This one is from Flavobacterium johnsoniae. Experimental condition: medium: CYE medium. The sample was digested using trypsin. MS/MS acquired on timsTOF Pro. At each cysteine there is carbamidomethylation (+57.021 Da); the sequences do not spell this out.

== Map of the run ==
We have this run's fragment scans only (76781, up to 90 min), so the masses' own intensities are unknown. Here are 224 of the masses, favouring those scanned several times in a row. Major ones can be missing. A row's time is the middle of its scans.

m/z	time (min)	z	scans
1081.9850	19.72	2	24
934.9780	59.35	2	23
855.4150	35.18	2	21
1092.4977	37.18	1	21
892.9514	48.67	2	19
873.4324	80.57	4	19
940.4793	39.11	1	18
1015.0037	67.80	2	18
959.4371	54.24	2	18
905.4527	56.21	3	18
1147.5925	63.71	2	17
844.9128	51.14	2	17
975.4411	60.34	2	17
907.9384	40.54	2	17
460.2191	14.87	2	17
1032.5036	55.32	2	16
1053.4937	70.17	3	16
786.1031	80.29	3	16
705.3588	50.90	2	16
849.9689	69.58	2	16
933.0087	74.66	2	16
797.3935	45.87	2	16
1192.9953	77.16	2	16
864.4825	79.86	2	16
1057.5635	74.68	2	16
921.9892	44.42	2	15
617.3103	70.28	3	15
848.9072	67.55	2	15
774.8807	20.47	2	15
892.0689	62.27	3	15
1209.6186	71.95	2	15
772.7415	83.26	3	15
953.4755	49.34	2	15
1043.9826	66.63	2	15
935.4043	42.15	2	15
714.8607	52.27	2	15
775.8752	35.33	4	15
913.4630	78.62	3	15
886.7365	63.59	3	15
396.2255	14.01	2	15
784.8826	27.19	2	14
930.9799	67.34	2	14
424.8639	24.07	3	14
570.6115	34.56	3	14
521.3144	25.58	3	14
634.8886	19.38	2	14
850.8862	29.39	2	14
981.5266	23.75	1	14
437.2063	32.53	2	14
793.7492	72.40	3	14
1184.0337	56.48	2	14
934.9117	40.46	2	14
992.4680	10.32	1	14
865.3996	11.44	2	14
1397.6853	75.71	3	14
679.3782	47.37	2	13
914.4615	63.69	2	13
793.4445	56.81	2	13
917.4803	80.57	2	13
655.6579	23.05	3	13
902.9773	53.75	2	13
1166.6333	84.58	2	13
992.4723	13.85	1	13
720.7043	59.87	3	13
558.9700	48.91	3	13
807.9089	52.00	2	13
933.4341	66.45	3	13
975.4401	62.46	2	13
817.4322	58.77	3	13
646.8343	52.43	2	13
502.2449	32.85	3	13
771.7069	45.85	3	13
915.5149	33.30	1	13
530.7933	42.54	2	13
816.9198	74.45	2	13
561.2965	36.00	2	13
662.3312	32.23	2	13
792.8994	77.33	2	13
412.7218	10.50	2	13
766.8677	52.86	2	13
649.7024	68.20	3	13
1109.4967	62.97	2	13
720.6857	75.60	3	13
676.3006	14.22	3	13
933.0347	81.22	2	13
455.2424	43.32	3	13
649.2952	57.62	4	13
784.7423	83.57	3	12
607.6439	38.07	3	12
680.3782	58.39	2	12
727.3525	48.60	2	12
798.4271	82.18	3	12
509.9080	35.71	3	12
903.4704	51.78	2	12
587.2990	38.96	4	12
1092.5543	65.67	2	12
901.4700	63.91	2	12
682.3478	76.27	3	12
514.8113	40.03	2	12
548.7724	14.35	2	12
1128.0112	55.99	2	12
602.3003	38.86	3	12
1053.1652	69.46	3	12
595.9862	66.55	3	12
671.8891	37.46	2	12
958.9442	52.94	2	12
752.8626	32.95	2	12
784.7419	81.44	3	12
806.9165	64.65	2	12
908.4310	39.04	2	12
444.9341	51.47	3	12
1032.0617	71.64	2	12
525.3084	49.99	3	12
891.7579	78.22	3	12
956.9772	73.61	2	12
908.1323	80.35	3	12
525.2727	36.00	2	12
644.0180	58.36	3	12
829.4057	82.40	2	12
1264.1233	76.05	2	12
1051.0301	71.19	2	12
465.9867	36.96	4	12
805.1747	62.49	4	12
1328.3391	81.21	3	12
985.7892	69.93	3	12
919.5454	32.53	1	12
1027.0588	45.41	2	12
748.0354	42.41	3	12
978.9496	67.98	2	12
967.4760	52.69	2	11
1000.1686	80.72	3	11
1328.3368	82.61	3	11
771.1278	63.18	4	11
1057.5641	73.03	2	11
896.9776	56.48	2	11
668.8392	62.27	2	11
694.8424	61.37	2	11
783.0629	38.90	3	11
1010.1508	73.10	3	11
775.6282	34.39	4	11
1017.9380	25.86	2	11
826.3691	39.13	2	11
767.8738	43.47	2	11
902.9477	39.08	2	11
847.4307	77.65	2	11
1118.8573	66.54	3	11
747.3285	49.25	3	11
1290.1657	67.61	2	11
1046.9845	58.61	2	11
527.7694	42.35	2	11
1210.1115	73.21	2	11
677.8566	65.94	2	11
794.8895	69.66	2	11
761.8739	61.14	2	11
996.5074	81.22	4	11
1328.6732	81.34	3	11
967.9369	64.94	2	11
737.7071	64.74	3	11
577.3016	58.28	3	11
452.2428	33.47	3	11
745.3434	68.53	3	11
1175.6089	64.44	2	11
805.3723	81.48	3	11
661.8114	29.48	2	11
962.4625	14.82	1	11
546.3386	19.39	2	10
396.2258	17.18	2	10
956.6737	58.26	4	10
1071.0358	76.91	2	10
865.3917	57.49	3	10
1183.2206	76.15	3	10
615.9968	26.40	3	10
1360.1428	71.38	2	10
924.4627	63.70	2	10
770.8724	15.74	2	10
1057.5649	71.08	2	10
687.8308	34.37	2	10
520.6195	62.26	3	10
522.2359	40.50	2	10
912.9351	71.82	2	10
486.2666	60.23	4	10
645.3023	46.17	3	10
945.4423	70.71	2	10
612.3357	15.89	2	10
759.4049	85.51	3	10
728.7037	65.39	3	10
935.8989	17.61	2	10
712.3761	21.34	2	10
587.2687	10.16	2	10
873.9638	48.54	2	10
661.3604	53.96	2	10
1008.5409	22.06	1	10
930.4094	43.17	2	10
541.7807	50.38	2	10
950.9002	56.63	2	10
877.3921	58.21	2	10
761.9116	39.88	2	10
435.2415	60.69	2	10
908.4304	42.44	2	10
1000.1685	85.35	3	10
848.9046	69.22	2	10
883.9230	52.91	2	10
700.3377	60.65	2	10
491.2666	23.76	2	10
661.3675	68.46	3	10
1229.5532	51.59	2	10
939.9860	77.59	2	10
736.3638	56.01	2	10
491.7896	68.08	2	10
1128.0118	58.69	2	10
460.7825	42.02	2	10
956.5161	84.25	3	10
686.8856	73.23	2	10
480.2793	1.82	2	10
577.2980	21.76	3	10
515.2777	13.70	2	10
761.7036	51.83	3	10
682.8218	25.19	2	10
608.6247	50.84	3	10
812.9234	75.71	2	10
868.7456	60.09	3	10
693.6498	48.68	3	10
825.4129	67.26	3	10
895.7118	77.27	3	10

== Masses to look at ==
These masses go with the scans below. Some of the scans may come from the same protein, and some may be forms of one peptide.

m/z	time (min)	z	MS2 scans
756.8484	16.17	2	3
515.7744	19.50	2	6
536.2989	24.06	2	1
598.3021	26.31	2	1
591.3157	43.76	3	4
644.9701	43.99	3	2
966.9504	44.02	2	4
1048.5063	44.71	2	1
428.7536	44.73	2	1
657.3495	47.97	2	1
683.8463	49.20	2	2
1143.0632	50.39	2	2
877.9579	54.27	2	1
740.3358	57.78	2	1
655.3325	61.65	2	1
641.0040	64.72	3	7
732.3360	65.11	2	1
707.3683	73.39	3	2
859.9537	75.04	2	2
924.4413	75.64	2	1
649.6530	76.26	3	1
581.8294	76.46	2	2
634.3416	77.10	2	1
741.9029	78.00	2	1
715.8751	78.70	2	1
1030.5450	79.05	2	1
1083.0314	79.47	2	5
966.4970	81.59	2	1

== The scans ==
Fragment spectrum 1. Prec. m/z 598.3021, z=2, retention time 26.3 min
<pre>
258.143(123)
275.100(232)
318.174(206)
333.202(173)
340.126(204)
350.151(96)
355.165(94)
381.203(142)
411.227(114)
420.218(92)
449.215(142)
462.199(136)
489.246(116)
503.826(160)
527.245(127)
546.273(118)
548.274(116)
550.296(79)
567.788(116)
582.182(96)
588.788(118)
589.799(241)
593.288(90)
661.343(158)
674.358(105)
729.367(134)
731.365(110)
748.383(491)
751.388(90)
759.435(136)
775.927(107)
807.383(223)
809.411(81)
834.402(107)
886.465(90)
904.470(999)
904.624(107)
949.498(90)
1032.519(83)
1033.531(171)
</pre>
Putative peptide: YQGVSLTENGK (prob. 99%)
Peak annotations:
y3: 318.17
y5: 548.27
y6: 661.34
y7: 748.38
y9: 904.47
y10: 1032.52
y9-H2O: 886.47
b2-NH3: 275.10
b7-H2O: 731.37
precursor-NH3++: 589.80

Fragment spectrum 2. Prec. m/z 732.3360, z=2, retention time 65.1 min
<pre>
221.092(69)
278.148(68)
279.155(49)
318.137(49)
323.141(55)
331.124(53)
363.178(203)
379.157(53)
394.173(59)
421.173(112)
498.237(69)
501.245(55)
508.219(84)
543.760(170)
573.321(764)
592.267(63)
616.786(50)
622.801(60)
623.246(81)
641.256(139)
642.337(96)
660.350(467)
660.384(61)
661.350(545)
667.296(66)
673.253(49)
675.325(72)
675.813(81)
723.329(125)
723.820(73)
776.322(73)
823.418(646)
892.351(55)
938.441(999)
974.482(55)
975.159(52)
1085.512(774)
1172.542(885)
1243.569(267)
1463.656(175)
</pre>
Putative peptide: GYASFDYSPIGMR (prob. 99%)
Peak annotations:
y3: 363.18
y5: 573.32
y6: 660.35
y7: 823.42
y8: 938.44
y9: 1085.51
y10: 1172.54
y11: 1243.57
b2: 221.09
b4: 379.16
b6: 641.26
y6-H2O: 642.34
b5-H2O: 508.22
b6-H2O: 623.25
precursor-H2O++: 723.33
precursor-NH3++: 723.82
precursor: 1463.66
int(ASFD): 421.17

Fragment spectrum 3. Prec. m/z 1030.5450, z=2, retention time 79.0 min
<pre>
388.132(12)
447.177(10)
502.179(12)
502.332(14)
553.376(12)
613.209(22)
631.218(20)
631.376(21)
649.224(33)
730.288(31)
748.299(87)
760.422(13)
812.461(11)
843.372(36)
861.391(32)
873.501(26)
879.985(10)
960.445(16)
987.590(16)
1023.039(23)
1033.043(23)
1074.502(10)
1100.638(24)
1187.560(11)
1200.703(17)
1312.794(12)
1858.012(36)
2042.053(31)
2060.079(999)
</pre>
Putative peptide: SDTDTEVLVNLIEEVQKK (prob. 99%)
Peak annotations:
y4: 502.33
y5: 631.38
y6: 760.42
y7: 873.50
y9: 1100.64
y11: 1312.79
y16: 1858.01
b6: 649.22
b7: 748.30
b8: 861.39
b9: 960.45
b10: 1074.50
b11: 1187.56
y14-H2O++: 812.46
b5-H2O: 502.18
b6-H2O: 631.22
b7-H2O: 730.29
b8-H2O: 843.37
precursor: 2060.08

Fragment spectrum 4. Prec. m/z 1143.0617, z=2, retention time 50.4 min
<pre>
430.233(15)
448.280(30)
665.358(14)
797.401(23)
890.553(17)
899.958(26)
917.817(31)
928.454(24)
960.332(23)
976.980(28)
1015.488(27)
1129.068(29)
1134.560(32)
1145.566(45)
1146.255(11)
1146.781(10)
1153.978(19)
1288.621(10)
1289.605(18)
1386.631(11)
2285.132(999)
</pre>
Putative peptide: NTTIGPNVSIGNGCHVTDSTIK (prob. 60%)
Peak annotations:
y4: 448.28
y12: 1288.62
y17++: 899.96
y18++: 928.45
b4: 430.23
b8: 797.40
precursor-NH3++: 1134.56
precursor: 2285.13

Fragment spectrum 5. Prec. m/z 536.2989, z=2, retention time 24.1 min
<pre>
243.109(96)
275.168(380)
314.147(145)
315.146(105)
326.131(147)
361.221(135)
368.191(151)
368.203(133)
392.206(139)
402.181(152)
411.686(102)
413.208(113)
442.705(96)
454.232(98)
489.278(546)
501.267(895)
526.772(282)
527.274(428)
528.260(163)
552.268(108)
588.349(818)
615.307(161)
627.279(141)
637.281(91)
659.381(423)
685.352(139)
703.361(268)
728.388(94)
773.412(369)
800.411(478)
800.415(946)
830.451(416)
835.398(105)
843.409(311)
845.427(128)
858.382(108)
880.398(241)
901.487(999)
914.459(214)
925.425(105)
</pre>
Putative peptide: GIAGNAVQSVR (prob. 99%)
Peak annotations:
y3: 361.22
y4: 489.28
y5: 588.35
y6: 659.38
y7: 773.41
y8: 830.45
y9: 901.49
b5: 413.21
int(AGN): 243.11
int(AGNA): 314.15
Likely also present: GVNPENLEAK, charge 2, m/z 535.78; its peaks: b4 368.19, y6 703.36, y7 800.42, y8 914.46

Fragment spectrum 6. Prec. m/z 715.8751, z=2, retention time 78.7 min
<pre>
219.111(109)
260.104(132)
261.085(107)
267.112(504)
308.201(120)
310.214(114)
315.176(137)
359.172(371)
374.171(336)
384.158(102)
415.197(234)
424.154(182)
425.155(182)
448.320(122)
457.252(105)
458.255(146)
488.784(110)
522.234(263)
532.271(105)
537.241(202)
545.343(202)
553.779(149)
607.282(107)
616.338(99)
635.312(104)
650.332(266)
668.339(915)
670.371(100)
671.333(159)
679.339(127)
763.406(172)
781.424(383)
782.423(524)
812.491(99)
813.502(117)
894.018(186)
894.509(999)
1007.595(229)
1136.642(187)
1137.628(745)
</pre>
Putative peptide: YMELLLPNFYK (prob. 99%)
Peak annotations:
y3: 457.25
y5: 668.34
y6: 781.42
y7: 894.51
y8: 1007.60
y9: 1136.64
b3: 424.15
b4: 537.24
b5: 650.33
b6: 763.41
a2: 267.11
int(PNF): 359.17
int(PNFY): 522.23

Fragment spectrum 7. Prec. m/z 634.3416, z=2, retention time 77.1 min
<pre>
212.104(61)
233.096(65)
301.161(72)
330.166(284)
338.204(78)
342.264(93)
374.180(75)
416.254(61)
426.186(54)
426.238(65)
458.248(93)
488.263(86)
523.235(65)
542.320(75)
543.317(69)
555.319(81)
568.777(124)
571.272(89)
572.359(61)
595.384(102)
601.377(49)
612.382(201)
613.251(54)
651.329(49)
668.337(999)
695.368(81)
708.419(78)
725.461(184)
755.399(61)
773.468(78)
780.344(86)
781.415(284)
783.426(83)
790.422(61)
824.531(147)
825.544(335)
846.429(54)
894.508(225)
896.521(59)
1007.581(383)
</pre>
Compared with scan 6, the neutral mass is about 163.07 Da lighter. The peaks in common include that scan's y5, y6, y7 and y8. Shifted by that mass: scan 6's b4 to 374.18 (b3 here).
Putative peptide: MELLLPNFYK (prob. 80%)
Peak annotations:
y5: 668.34
y6: 781.42
y7: 894.51
y8: 1007.58
b3: 374.18
a2: 233.10

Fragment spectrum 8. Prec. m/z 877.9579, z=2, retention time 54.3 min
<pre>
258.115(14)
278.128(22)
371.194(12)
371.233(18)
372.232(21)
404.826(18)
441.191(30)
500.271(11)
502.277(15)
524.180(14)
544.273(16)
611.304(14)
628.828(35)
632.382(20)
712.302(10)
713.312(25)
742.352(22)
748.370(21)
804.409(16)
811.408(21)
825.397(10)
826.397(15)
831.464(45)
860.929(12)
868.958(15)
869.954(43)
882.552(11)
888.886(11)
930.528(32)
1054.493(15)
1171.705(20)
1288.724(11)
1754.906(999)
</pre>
Putative peptide: (-17.03)-QGHYDKIVSNIQEIK (prob. 90%)
Peak annotations:
y7: 831.46
y8: 930.53
y10: 1171.71
b6: 712.30
b7: 825.40
b13++: 748.37
y3-H2O: 371.23
y4-NH3: 500.27
b11-NH3++: 611.30
a3: 278.13
precursor-H2O++: 868.96
precursor: 1754.91

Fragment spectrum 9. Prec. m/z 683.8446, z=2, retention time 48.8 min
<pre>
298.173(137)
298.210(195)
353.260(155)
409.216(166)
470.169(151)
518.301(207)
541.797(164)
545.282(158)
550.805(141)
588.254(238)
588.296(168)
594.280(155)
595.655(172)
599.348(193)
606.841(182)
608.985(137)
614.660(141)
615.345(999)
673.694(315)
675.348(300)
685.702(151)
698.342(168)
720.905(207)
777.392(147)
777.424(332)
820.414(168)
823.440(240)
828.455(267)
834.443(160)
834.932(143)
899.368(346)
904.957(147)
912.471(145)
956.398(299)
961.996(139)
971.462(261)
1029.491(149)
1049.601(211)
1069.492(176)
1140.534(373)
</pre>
Putative peptide: LIALGYDSGSADGK (prob. 90%)
Peak annotations:
y9: 899.37
y10: 956.40
y11: 1069.49
y12: 1140.53
b3: 298.21

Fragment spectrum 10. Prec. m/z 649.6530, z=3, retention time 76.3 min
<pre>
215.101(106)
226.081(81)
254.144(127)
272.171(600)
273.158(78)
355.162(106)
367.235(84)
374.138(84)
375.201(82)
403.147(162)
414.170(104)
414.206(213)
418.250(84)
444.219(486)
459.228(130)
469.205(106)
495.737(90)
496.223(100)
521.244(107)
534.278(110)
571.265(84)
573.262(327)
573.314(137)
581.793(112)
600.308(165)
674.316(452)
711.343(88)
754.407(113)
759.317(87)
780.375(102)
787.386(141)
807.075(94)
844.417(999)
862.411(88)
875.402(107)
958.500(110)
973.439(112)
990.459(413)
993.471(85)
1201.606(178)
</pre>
Putative peptide: VDASNLFNEIGLTEGDPR (prob. 99%)
Peak annotations:
y2: 272.17
y4: 444.22
y5: 573.26
y6: 674.32
y7: 787.39
y8: 844.42
b2: 215.10
b6: 600.31
b9: 990.46
y8-NH3++: 414.21
b4-H2O: 355.16
b5-H2O: 469.21
b9-NH3: 973.44
int(NLF): 375.20
int(TEGD): 403.15

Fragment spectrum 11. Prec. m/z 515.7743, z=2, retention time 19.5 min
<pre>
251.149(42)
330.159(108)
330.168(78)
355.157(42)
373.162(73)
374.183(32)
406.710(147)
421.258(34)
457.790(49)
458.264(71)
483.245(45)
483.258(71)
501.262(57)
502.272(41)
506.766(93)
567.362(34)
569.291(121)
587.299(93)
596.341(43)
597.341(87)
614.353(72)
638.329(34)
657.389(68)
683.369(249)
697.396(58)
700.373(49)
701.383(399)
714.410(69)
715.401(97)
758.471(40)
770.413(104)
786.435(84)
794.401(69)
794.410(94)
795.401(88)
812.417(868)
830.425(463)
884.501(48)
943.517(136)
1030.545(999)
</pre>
Putative peptide: unassigned

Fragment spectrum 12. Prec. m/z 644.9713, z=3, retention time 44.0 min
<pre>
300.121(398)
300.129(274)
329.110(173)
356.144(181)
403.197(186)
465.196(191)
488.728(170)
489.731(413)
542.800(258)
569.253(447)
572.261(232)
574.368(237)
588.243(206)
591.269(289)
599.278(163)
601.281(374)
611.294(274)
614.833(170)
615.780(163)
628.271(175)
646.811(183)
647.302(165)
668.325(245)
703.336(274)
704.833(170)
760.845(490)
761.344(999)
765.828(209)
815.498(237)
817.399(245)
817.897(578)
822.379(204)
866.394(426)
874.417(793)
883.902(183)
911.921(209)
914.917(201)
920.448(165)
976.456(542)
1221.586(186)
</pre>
Putative peptide: NANLDNAMIGNHVSYDGK (prob. 90%)
Peak annotations:
y5: 569.25
y6: 668.33
y7++: 403.20
y9: 976.46
y9++: 488.73
y13++: 703.34
y14++: 760.85
y15++: 817.40
y16++: 874.42
b3: 300.13
y4-NH3: 465.20

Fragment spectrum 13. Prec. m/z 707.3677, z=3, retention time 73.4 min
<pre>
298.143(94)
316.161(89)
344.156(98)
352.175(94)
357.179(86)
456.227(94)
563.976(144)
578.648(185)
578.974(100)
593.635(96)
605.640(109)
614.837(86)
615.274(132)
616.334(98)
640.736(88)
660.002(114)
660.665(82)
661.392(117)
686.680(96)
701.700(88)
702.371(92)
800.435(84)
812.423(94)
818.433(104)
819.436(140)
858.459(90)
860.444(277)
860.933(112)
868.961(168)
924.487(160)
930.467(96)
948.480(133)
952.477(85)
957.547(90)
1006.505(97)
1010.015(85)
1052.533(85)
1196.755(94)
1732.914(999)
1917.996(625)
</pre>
Putative peptide: TTANPFAVQEIADTLKGTDK (prob. 90%)
Peak annotations:
y6: 661.39
y15++: 818.43
y16: 1732.91
y18: 1918.00
y19++: 1010.02
b9: 930.47
y8-NH3: 860.44
b6-NH3: 615.27
precursor-NH3+++: 701.70
int(VQE): 357.18

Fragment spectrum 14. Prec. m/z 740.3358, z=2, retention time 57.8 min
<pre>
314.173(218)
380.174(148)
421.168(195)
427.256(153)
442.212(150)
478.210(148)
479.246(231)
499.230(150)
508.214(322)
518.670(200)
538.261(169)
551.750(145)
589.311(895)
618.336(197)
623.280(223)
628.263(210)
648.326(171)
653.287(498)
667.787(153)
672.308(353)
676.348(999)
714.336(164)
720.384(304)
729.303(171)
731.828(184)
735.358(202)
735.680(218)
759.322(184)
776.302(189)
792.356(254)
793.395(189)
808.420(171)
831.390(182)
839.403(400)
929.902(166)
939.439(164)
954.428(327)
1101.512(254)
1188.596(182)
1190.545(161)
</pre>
Relative to scan 2, this peptide measures about 16.00 Da heavier. Moved by the same mass: that scan's y5 to 589.31, y6 to 676.35, y7 to 839.40, y8 to 954.43, y9 to 1101.51.
Putative peptide: GYASFDYSPIGM(+15.99)R (prob. 90%)
Peak annotations:
y5: 589.31
y6: 676.35
y7: 839.40
y8: 954.43
y9: 1101.51
b5-H2O: 508.21
precursor-NH3++: 731.83
int(ASFD): 421.17

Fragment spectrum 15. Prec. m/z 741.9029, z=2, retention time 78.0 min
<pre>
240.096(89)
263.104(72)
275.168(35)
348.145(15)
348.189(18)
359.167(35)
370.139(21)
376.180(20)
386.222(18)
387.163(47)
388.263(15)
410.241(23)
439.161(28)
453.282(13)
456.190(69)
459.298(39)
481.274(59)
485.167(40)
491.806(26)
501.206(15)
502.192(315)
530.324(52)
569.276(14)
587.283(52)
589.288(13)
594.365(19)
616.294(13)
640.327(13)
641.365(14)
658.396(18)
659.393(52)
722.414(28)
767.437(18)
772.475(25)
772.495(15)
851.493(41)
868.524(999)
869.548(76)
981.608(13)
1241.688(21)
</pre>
Putative peptide: (-17.03)-QQFDIPIQAAIGAK (prob. 99%)
Peak annotations:
y3: 275.17
y4: 388.26
y5: 459.30
y6: 530.32
y7: 658.40
y9: 868.52
y10: 981.61
b2: 240.10
b3: 387.16
b4: 502.19
y7-NH3: 641.37
y9-NH3: 851.49
b3-NH3: 370.14
b4-NH3: 485.17
a3: 359.17
int(FD): 263.10
int(PIQA): 410.24
int(PIQAA): 481.27

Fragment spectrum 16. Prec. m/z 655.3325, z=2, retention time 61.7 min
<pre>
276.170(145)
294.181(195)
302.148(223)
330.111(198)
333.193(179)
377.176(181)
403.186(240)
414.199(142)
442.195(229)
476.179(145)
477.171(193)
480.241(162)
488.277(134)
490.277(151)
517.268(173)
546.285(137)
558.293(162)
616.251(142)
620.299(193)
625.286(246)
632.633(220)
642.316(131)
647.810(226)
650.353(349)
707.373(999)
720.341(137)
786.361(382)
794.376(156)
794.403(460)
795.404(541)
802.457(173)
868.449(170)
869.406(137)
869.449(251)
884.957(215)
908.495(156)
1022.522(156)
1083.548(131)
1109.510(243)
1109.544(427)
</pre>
Putative peptide: SISDLSGIQDFK (prob. 99%)
Peak annotations:
y2: 294.18
y5: 650.35
y6: 707.37
y7: 794.40
y9: 1022.52
y10: 1109.54
b4: 403.19
y2-H2O: 276.17
b7-H2O: 642.32
int(GIQD): 414.20

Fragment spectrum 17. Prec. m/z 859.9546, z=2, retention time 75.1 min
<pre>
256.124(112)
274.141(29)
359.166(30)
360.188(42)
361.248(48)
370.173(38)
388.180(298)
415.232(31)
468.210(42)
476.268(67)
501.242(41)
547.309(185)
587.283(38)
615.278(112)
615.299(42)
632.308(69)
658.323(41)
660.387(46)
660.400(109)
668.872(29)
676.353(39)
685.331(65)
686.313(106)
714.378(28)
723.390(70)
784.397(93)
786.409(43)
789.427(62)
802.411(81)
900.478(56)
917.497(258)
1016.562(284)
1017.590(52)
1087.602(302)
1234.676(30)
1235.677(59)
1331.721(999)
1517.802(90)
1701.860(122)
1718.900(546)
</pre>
Putative peptide: TTANPFAVQEIADTLK (prob. 99%)
Peak annotations:
y3: 361.25
y4: 476.27
y5: 547.31
y6: 660.39
y7: 789.43
y8: 917.50
y9: 1016.56
y10: 1087.60
y11: 1234.68
y12: 1331.72
y13++: 723.39
b3: 274.14
b4: 388.18
b6: 632.31
b8: 802.41
y8-NH3: 900.48
y13-H2O++: 714.38
b3-H2O: 256.12
b4-H2O: 370.17
b5-NH3: 468.21
b6-NH3: 615.28
b7-H2O: 685.33
b7-NH3: 686.31
b8-H2O: 784.40
a4: 360.19
precursor: 1718.90
int(PFAV): 415.23

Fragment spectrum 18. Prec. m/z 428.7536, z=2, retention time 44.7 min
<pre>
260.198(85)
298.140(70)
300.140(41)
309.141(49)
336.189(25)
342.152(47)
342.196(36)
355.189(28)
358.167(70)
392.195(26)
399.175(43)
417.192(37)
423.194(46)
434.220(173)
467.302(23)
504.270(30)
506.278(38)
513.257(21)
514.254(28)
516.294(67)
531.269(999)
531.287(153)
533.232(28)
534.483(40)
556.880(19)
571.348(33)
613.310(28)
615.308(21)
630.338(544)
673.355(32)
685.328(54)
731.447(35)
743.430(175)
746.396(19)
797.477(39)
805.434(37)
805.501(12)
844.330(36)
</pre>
Putative peptide: IIVPMAGR (prob. 90%)
Peak annotations:
y4: 434.22
y5: 531.27
y6: 630.34
y7: 743.43
y4-NH3: 417.19
y5-NH3: 514.25
y6-NH3: 613.31
int(PMA): 300.14

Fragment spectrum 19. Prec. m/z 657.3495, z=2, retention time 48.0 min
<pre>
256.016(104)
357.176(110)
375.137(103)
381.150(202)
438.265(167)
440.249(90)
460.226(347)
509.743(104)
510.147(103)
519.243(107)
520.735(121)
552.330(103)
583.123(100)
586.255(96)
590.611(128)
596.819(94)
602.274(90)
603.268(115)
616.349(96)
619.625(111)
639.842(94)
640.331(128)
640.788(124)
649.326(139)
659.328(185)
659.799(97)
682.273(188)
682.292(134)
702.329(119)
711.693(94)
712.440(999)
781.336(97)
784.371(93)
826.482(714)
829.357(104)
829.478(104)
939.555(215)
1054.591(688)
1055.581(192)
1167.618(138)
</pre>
Putative peptide: MQDINPNLIQK (prob. 90%)
Peak annotations:
y6: 712.44
y7: 826.48
y8: 939.56
y9: 1054.59
b3: 375.14
b6-NH3: 682.29
int(QDI): 357.18

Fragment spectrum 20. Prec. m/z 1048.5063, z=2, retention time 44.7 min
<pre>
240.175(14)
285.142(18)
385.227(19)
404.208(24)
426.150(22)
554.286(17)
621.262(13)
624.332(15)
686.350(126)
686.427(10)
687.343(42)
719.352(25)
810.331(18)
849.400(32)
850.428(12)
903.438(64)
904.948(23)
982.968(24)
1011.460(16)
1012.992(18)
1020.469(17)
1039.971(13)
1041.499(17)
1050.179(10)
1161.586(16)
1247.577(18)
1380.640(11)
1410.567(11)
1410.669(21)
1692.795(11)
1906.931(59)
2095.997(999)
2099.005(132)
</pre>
Putative peptide: none found

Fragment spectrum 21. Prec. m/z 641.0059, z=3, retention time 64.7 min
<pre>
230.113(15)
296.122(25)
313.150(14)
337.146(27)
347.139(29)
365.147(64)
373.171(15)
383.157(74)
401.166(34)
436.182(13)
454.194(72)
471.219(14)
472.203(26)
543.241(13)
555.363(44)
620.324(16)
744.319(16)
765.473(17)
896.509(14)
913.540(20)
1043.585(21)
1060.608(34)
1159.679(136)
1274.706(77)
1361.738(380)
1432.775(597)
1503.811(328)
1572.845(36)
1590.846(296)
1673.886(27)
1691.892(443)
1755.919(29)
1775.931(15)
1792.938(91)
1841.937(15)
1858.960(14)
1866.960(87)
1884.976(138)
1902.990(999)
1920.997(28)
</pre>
Putative peptide: QTTSAASDVFMARPILGR (prob. 99%)
Peak annotations:
y5: 555.36
y8: 913.54
y9: 1060.61
y10: 1159.68
y11: 1274.71
y12: 1361.74
y13: 1432.78
y14: 1503.81
y15: 1590.85
y16: 1691.89
y17: 1792.94
b2: 230.11
y7-NH3: 765.47
y8-NH3: 896.51
y9-NH3: 1043.59
y15-H2O: 1572.85
y16-H2O: 1673.89
b3-H2O: 313.15
b4-NH3: 401.17
b5-H2O: 471.22
b5-NH3: 472.20
b6-NH3: 543.24
b8-H2O: 744.32
precursor: 1921.00
int(ASDV): 373.17

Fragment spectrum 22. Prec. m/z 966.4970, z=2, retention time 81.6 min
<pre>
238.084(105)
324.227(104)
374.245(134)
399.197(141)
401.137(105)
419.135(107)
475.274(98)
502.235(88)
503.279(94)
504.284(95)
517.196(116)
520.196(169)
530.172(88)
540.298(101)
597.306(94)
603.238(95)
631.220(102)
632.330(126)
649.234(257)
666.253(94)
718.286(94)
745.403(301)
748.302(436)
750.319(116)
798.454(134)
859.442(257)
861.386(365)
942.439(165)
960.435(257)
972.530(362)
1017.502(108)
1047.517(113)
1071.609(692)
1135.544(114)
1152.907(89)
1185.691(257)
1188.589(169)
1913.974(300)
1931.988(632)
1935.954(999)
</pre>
Against scan 3, the neutral mass is about 128.10 Da lighter. Recurring here: that scan's b6, b7, b8 and b9. Shifted by that mass: that scan's y4 to 374.25 (y3 here), y5 to 503.28 (y4 here), y6 to 632.33 (y5 here), y7 to 745.40 (y6 here), y9 to 972.53 (y8 here).
Putative peptide: SDTDTEVLVNLIEEVQK (prob. 99%)
Peak annotations:
y3: 374.25
y4: 503.28
y5: 632.33
y6: 745.40
y8: 972.53
y9: 1071.61
b4: 419.14
b5: 520.20
b6: 649.23
b7: 748.30
b8: 861.39
b9: 960.44
b4-H2O: 401.14
b6-H2O: 631.22
b9-H2O: 942.44
precursor: 1931.99

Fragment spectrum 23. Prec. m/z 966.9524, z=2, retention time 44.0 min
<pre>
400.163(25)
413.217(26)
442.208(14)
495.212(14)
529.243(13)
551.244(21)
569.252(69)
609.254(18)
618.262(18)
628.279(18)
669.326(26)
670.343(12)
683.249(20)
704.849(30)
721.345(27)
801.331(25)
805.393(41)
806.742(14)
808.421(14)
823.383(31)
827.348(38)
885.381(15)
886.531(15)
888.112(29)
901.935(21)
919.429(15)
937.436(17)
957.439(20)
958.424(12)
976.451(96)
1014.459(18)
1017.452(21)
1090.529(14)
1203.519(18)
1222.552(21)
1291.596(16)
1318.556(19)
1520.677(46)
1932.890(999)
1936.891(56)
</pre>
Putative peptide: NANLDNAMIGNHVSYDGK (prob. 90%)
Peak annotations:
y5: 569.25
y7: 805.39
y8: 919.43
y9: 976.45
y12: 1291.60
y14: 1520.68
b4: 413.22
b9: 957.44
b10: 1014.46
y5-H2O: 551.24
b8-NH3: 827.35
b17-NH3++: 885.38
precursor-NH3++: 958.42
precursor: 1932.89

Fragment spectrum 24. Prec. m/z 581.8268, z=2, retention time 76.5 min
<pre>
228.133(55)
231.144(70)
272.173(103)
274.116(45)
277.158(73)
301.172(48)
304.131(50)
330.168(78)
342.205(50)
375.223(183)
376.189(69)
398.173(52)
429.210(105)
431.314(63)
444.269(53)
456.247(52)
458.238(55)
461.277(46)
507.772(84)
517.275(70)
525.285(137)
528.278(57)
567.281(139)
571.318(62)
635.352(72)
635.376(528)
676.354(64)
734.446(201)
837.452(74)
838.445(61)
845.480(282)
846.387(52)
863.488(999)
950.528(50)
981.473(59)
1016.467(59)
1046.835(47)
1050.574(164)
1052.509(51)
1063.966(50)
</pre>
Putative peptide: LWEVFLVEK (prob. 99%)
Peak annotations:
y3: 375.22
y5: 635.38
y6: 734.45
y7: 863.49
y8++: 525.29
b3: 429.21
b4: 528.28
y7-H2O: 845.48
a2: 272.17

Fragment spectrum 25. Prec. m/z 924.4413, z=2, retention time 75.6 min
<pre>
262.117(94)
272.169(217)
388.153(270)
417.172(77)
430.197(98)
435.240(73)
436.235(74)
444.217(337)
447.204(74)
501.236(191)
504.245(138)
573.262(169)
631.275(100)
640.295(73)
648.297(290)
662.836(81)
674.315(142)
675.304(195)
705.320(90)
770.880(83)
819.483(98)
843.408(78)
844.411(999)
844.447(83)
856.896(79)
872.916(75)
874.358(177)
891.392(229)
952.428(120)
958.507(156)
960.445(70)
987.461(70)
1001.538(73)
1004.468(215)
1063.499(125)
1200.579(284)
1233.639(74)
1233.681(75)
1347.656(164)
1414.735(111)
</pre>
Against scan 10, this peptide measures about 99.07 Da lighter. Shared peaks include scan 10's y2, y4, y5, y6 and y8. Shifted by that mass: that scan's b6 to 501.24 (b5 here), b9 to 891.39 (b8 here).
Putative peptide: DASNLFNEIGLTEGDPR (prob. 99%)
Peak annotations:
y2: 272.17
y4: 444.22
y5: 573.26
y6: 674.32
y8: 844.41
y11: 1200.58
y12: 1347.66
b4: 388.15
b5: 501.24
b6: 648.30
b8: 891.39
b9: 1004.47
b6-NH3: 631.28
b8-NH3: 874.36
b9-NH3: 987.46
int(FN): 262.12
int(LFNE): 504.25

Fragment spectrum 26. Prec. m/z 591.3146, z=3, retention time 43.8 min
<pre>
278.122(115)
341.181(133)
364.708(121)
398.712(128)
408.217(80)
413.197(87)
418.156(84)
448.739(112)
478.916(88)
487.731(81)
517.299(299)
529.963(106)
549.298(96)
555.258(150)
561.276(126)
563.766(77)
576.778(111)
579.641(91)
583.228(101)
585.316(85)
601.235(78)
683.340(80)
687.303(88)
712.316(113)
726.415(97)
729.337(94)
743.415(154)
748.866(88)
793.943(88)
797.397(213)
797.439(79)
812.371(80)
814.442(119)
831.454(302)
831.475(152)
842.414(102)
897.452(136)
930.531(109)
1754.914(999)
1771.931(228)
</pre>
Relative to scan 8, the neutral mass is about 17.02 Da heavier. The peaks in common include scan 8's y7 and y8. Moved by the same mass: scan 8's b6 to 729.34, b7 to 842.41.
Putative peptide: QGHYDKIVSNIQEIK (prob. 90%)
Peak annotations:
y4: 517.30
y7: 831.45
y8: 930.53
y13++: 793.94
b5: 601.24
b6: 729.34
b7: 842.41
y6-H2O: 726.42
y7-NH3: 814.44
b5-H2O: 583.23
b6-NH3: 712.32
b7-NH3++: 413.20
b12-H2O++: 683.34
precursor-H2O+++: 585.32
precursor: 1771.93

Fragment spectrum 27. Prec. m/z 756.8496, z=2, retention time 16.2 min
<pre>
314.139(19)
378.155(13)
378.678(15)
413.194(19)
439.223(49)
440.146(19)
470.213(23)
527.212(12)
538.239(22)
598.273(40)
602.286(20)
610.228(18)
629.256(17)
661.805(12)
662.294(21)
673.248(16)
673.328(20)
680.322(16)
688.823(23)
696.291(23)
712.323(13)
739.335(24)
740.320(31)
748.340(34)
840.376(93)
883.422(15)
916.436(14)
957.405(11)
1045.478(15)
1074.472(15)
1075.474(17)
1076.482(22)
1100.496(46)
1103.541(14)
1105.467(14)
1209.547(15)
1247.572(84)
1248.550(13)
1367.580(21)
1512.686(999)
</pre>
Putative peptide: HQFGQNQAYYEK (prob. 99%)
Peak annotations:
y3: 439.22
y4: 602.29
y5: 673.33
y9: 1100.50
y10: 1247.57
b3: 413.19
b4: 470.21
b5: 598.27
b6: 712.32
b7: 840.38
b9: 1074.47
precursor-NH3++: 748.34
precursor: 1512.69
int(AYYE): 527.21
b9 iso1: 1075.47
b9 iso2: 1076.48

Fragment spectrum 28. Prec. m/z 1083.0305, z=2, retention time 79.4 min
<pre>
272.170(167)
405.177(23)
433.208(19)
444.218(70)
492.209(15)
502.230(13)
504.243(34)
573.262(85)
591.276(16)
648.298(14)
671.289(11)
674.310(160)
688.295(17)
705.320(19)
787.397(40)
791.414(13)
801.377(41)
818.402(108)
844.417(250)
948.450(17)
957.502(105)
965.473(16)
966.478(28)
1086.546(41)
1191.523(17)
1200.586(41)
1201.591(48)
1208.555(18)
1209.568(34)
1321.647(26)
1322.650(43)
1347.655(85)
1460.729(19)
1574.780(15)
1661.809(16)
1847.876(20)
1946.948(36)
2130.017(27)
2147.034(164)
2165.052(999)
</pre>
Compared with scan 10, the neutral mass is about 218.11 Da heavier. Shared peaks include that scan's y2, y4, y5, y6, y7 and y8. Shifted by that mass: that scan's b2 to 433.21 (b4 here), b6 to 818.40 (b8 here), b9 to 1208.56 (b11 here).
Putative peptide: FAVDASNLFNEIGLTEGDPR (prob. 99%)
Peak annotations:
y2: 272.17
y4: 444.22
y5: 573.26
y6: 674.31
y7: 787.40
y8: 844.42
y9: 957.50
y10: 1086.55
y11: 1200.59
y12: 1347.66
y13: 1460.73
y14: 1574.78
y15: 1661.81
y17: 1847.88
y18: 1946.95
b4: 433.21
b5: 504.24
b6: 591.28
b7: 705.32
b8: 818.40
b9: 965.47
b11: 1208.56
b12: 1321.65
b7-NH3: 688.30
b8-NH3: 801.38
b9-NH3: 948.45
b11-NH3: 1191.52
precursor: 2165.05
y11 iso1: 1201.59

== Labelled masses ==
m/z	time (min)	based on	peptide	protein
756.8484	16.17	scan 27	HQFGQNQAYYEK	Ferric uptake regulation protein (A0A1M5PTG4)
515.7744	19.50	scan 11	unknown	-
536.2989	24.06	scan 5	GIAGNAVQSVR	Caldesmon (A5FB05)
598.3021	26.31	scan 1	YQGVSLTENGK	Transcriptional regulator MntR (A0A1M5RDN8)
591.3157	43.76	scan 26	QGHYDKIVSNIQEIK	glmS
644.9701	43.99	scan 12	NANLDNAMIGNHVSYDGK	Nucleotidyl transferase (A5FL23)
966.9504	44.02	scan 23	NANLDNAMIGNHVSYDGK	Nucleotidyl transferase (A5FL23)
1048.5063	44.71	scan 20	unknown	-
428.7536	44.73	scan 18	IIVPMAGR	Nucleotidyl transferase (A5FL23)
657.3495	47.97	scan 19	MQDINPNLIQK	Regulatory protein, Fis family (A0A1M5FQ55)
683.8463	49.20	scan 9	LIALGYDSGSADGK	Regulator of chromosome condensation, RCC1 (A5FKP6)
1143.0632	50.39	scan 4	NTTIGPNVSIGNGCHVTDSTIK (uncertain)	Nucleotidyl transferase (A5FL23), if the peptide is right
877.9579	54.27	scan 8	(-17.03)-QGHYDKIVSNIQEIK	glmS
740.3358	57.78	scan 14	GYASFDYSPIGM(+15.99)R	lepA
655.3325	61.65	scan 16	SISDLSGIQDFK	Regulator of chromosome condensation, RCC1 (A5FKP6)
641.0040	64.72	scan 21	QTTSAASDVFMARPILGR	Outer membrane receptor proteins, mostly Fe transport (A0A1M5H4G5)
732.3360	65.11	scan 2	GYASFDYSPIGMR	lepA
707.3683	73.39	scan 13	TTANPFAVQEIADTLKGTDK	chorismate mutase (A5FML3)
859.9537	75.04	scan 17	TTANPFAVQEIADTLK	chorismate mutase (A5FML3)
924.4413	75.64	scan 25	DASNLFNEIGLTEGDPR	Outer membrane receptor proteins, mostly Fe transport (A0A1M5H4G5)
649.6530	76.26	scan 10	VDASNLFNEIGLTEGDPR	Outer membrane receptor proteins, mostly Fe transport (A0A1M5H4G5)
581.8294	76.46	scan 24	LWEVFLVEK	Transcriptional regulator MntR (A0A1M5RDN8)
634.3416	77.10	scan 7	MELLLPNFYK (uncertain)	fpaP, if the peptide is right
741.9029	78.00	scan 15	(-17.03)-QQFDIPIQAAIGAK	lepA
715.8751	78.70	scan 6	YMELLLPNFYK	fpaP
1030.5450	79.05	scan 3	SDTDTEVLVNLIEEVQKK	glmS
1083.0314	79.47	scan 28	FAVDASNLFNEIGLTEGDPR	Outer membrane receptor proteins, mostly Fe transport (A0A1M5H4G5)
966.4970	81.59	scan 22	SDTDTEVLVNLIEEVQK	glmS

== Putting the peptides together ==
- Scans 1 and 24: 2 peptides of Transcriptional regulator MntR (SAMN05444388_108111, A0A1M5RDN8). These scans cover residues 57-67 and 79-87 of its 217 residues.
- Scans 2, 14 and 15: 2 peptides of Elongation factor 4 (lepA, A5FLU8). These scans cover residues 466-478 and 524-537 of its 598 residues.
- Scans 3, 8, 22 and 26: 3 peptides of Glutamine--fructose-6-phosphate aminotransferase [isomerizing] (glmS, A0A1M5R4V5). These scans cover residues 124-141 and 531-545 of its 616 residues.
- Scans 9 and 16: 2 peptides of Regulator of chromosome condensation, RCC1 (Fjoh_1189, A5FKP6). These scans cover residues 1119-1132 and 1150-1161 of its 1679 residues.
- Scans 10, 21, 25 and 28: 4 peptides of Outer membrane receptor proteins, mostly Fe transport (SAMN05444388_101690, A0A1M5H4G5). These scans cover residues 832-869 of its 879 residues.
- Scans 12, 18 and 23: 2 peptides of Nucleotidyl transferase (Fjoh_1064, A5FL23). These scans cover residues 3-10 and 308-325 of its 338 residues. Scan 4 may belong here too.
- Scans 13 and 17: 2 peptides of chorismate mutase (Fjoh_0514, A5FML3). These scans cover residues 112-131 of its 360 residues.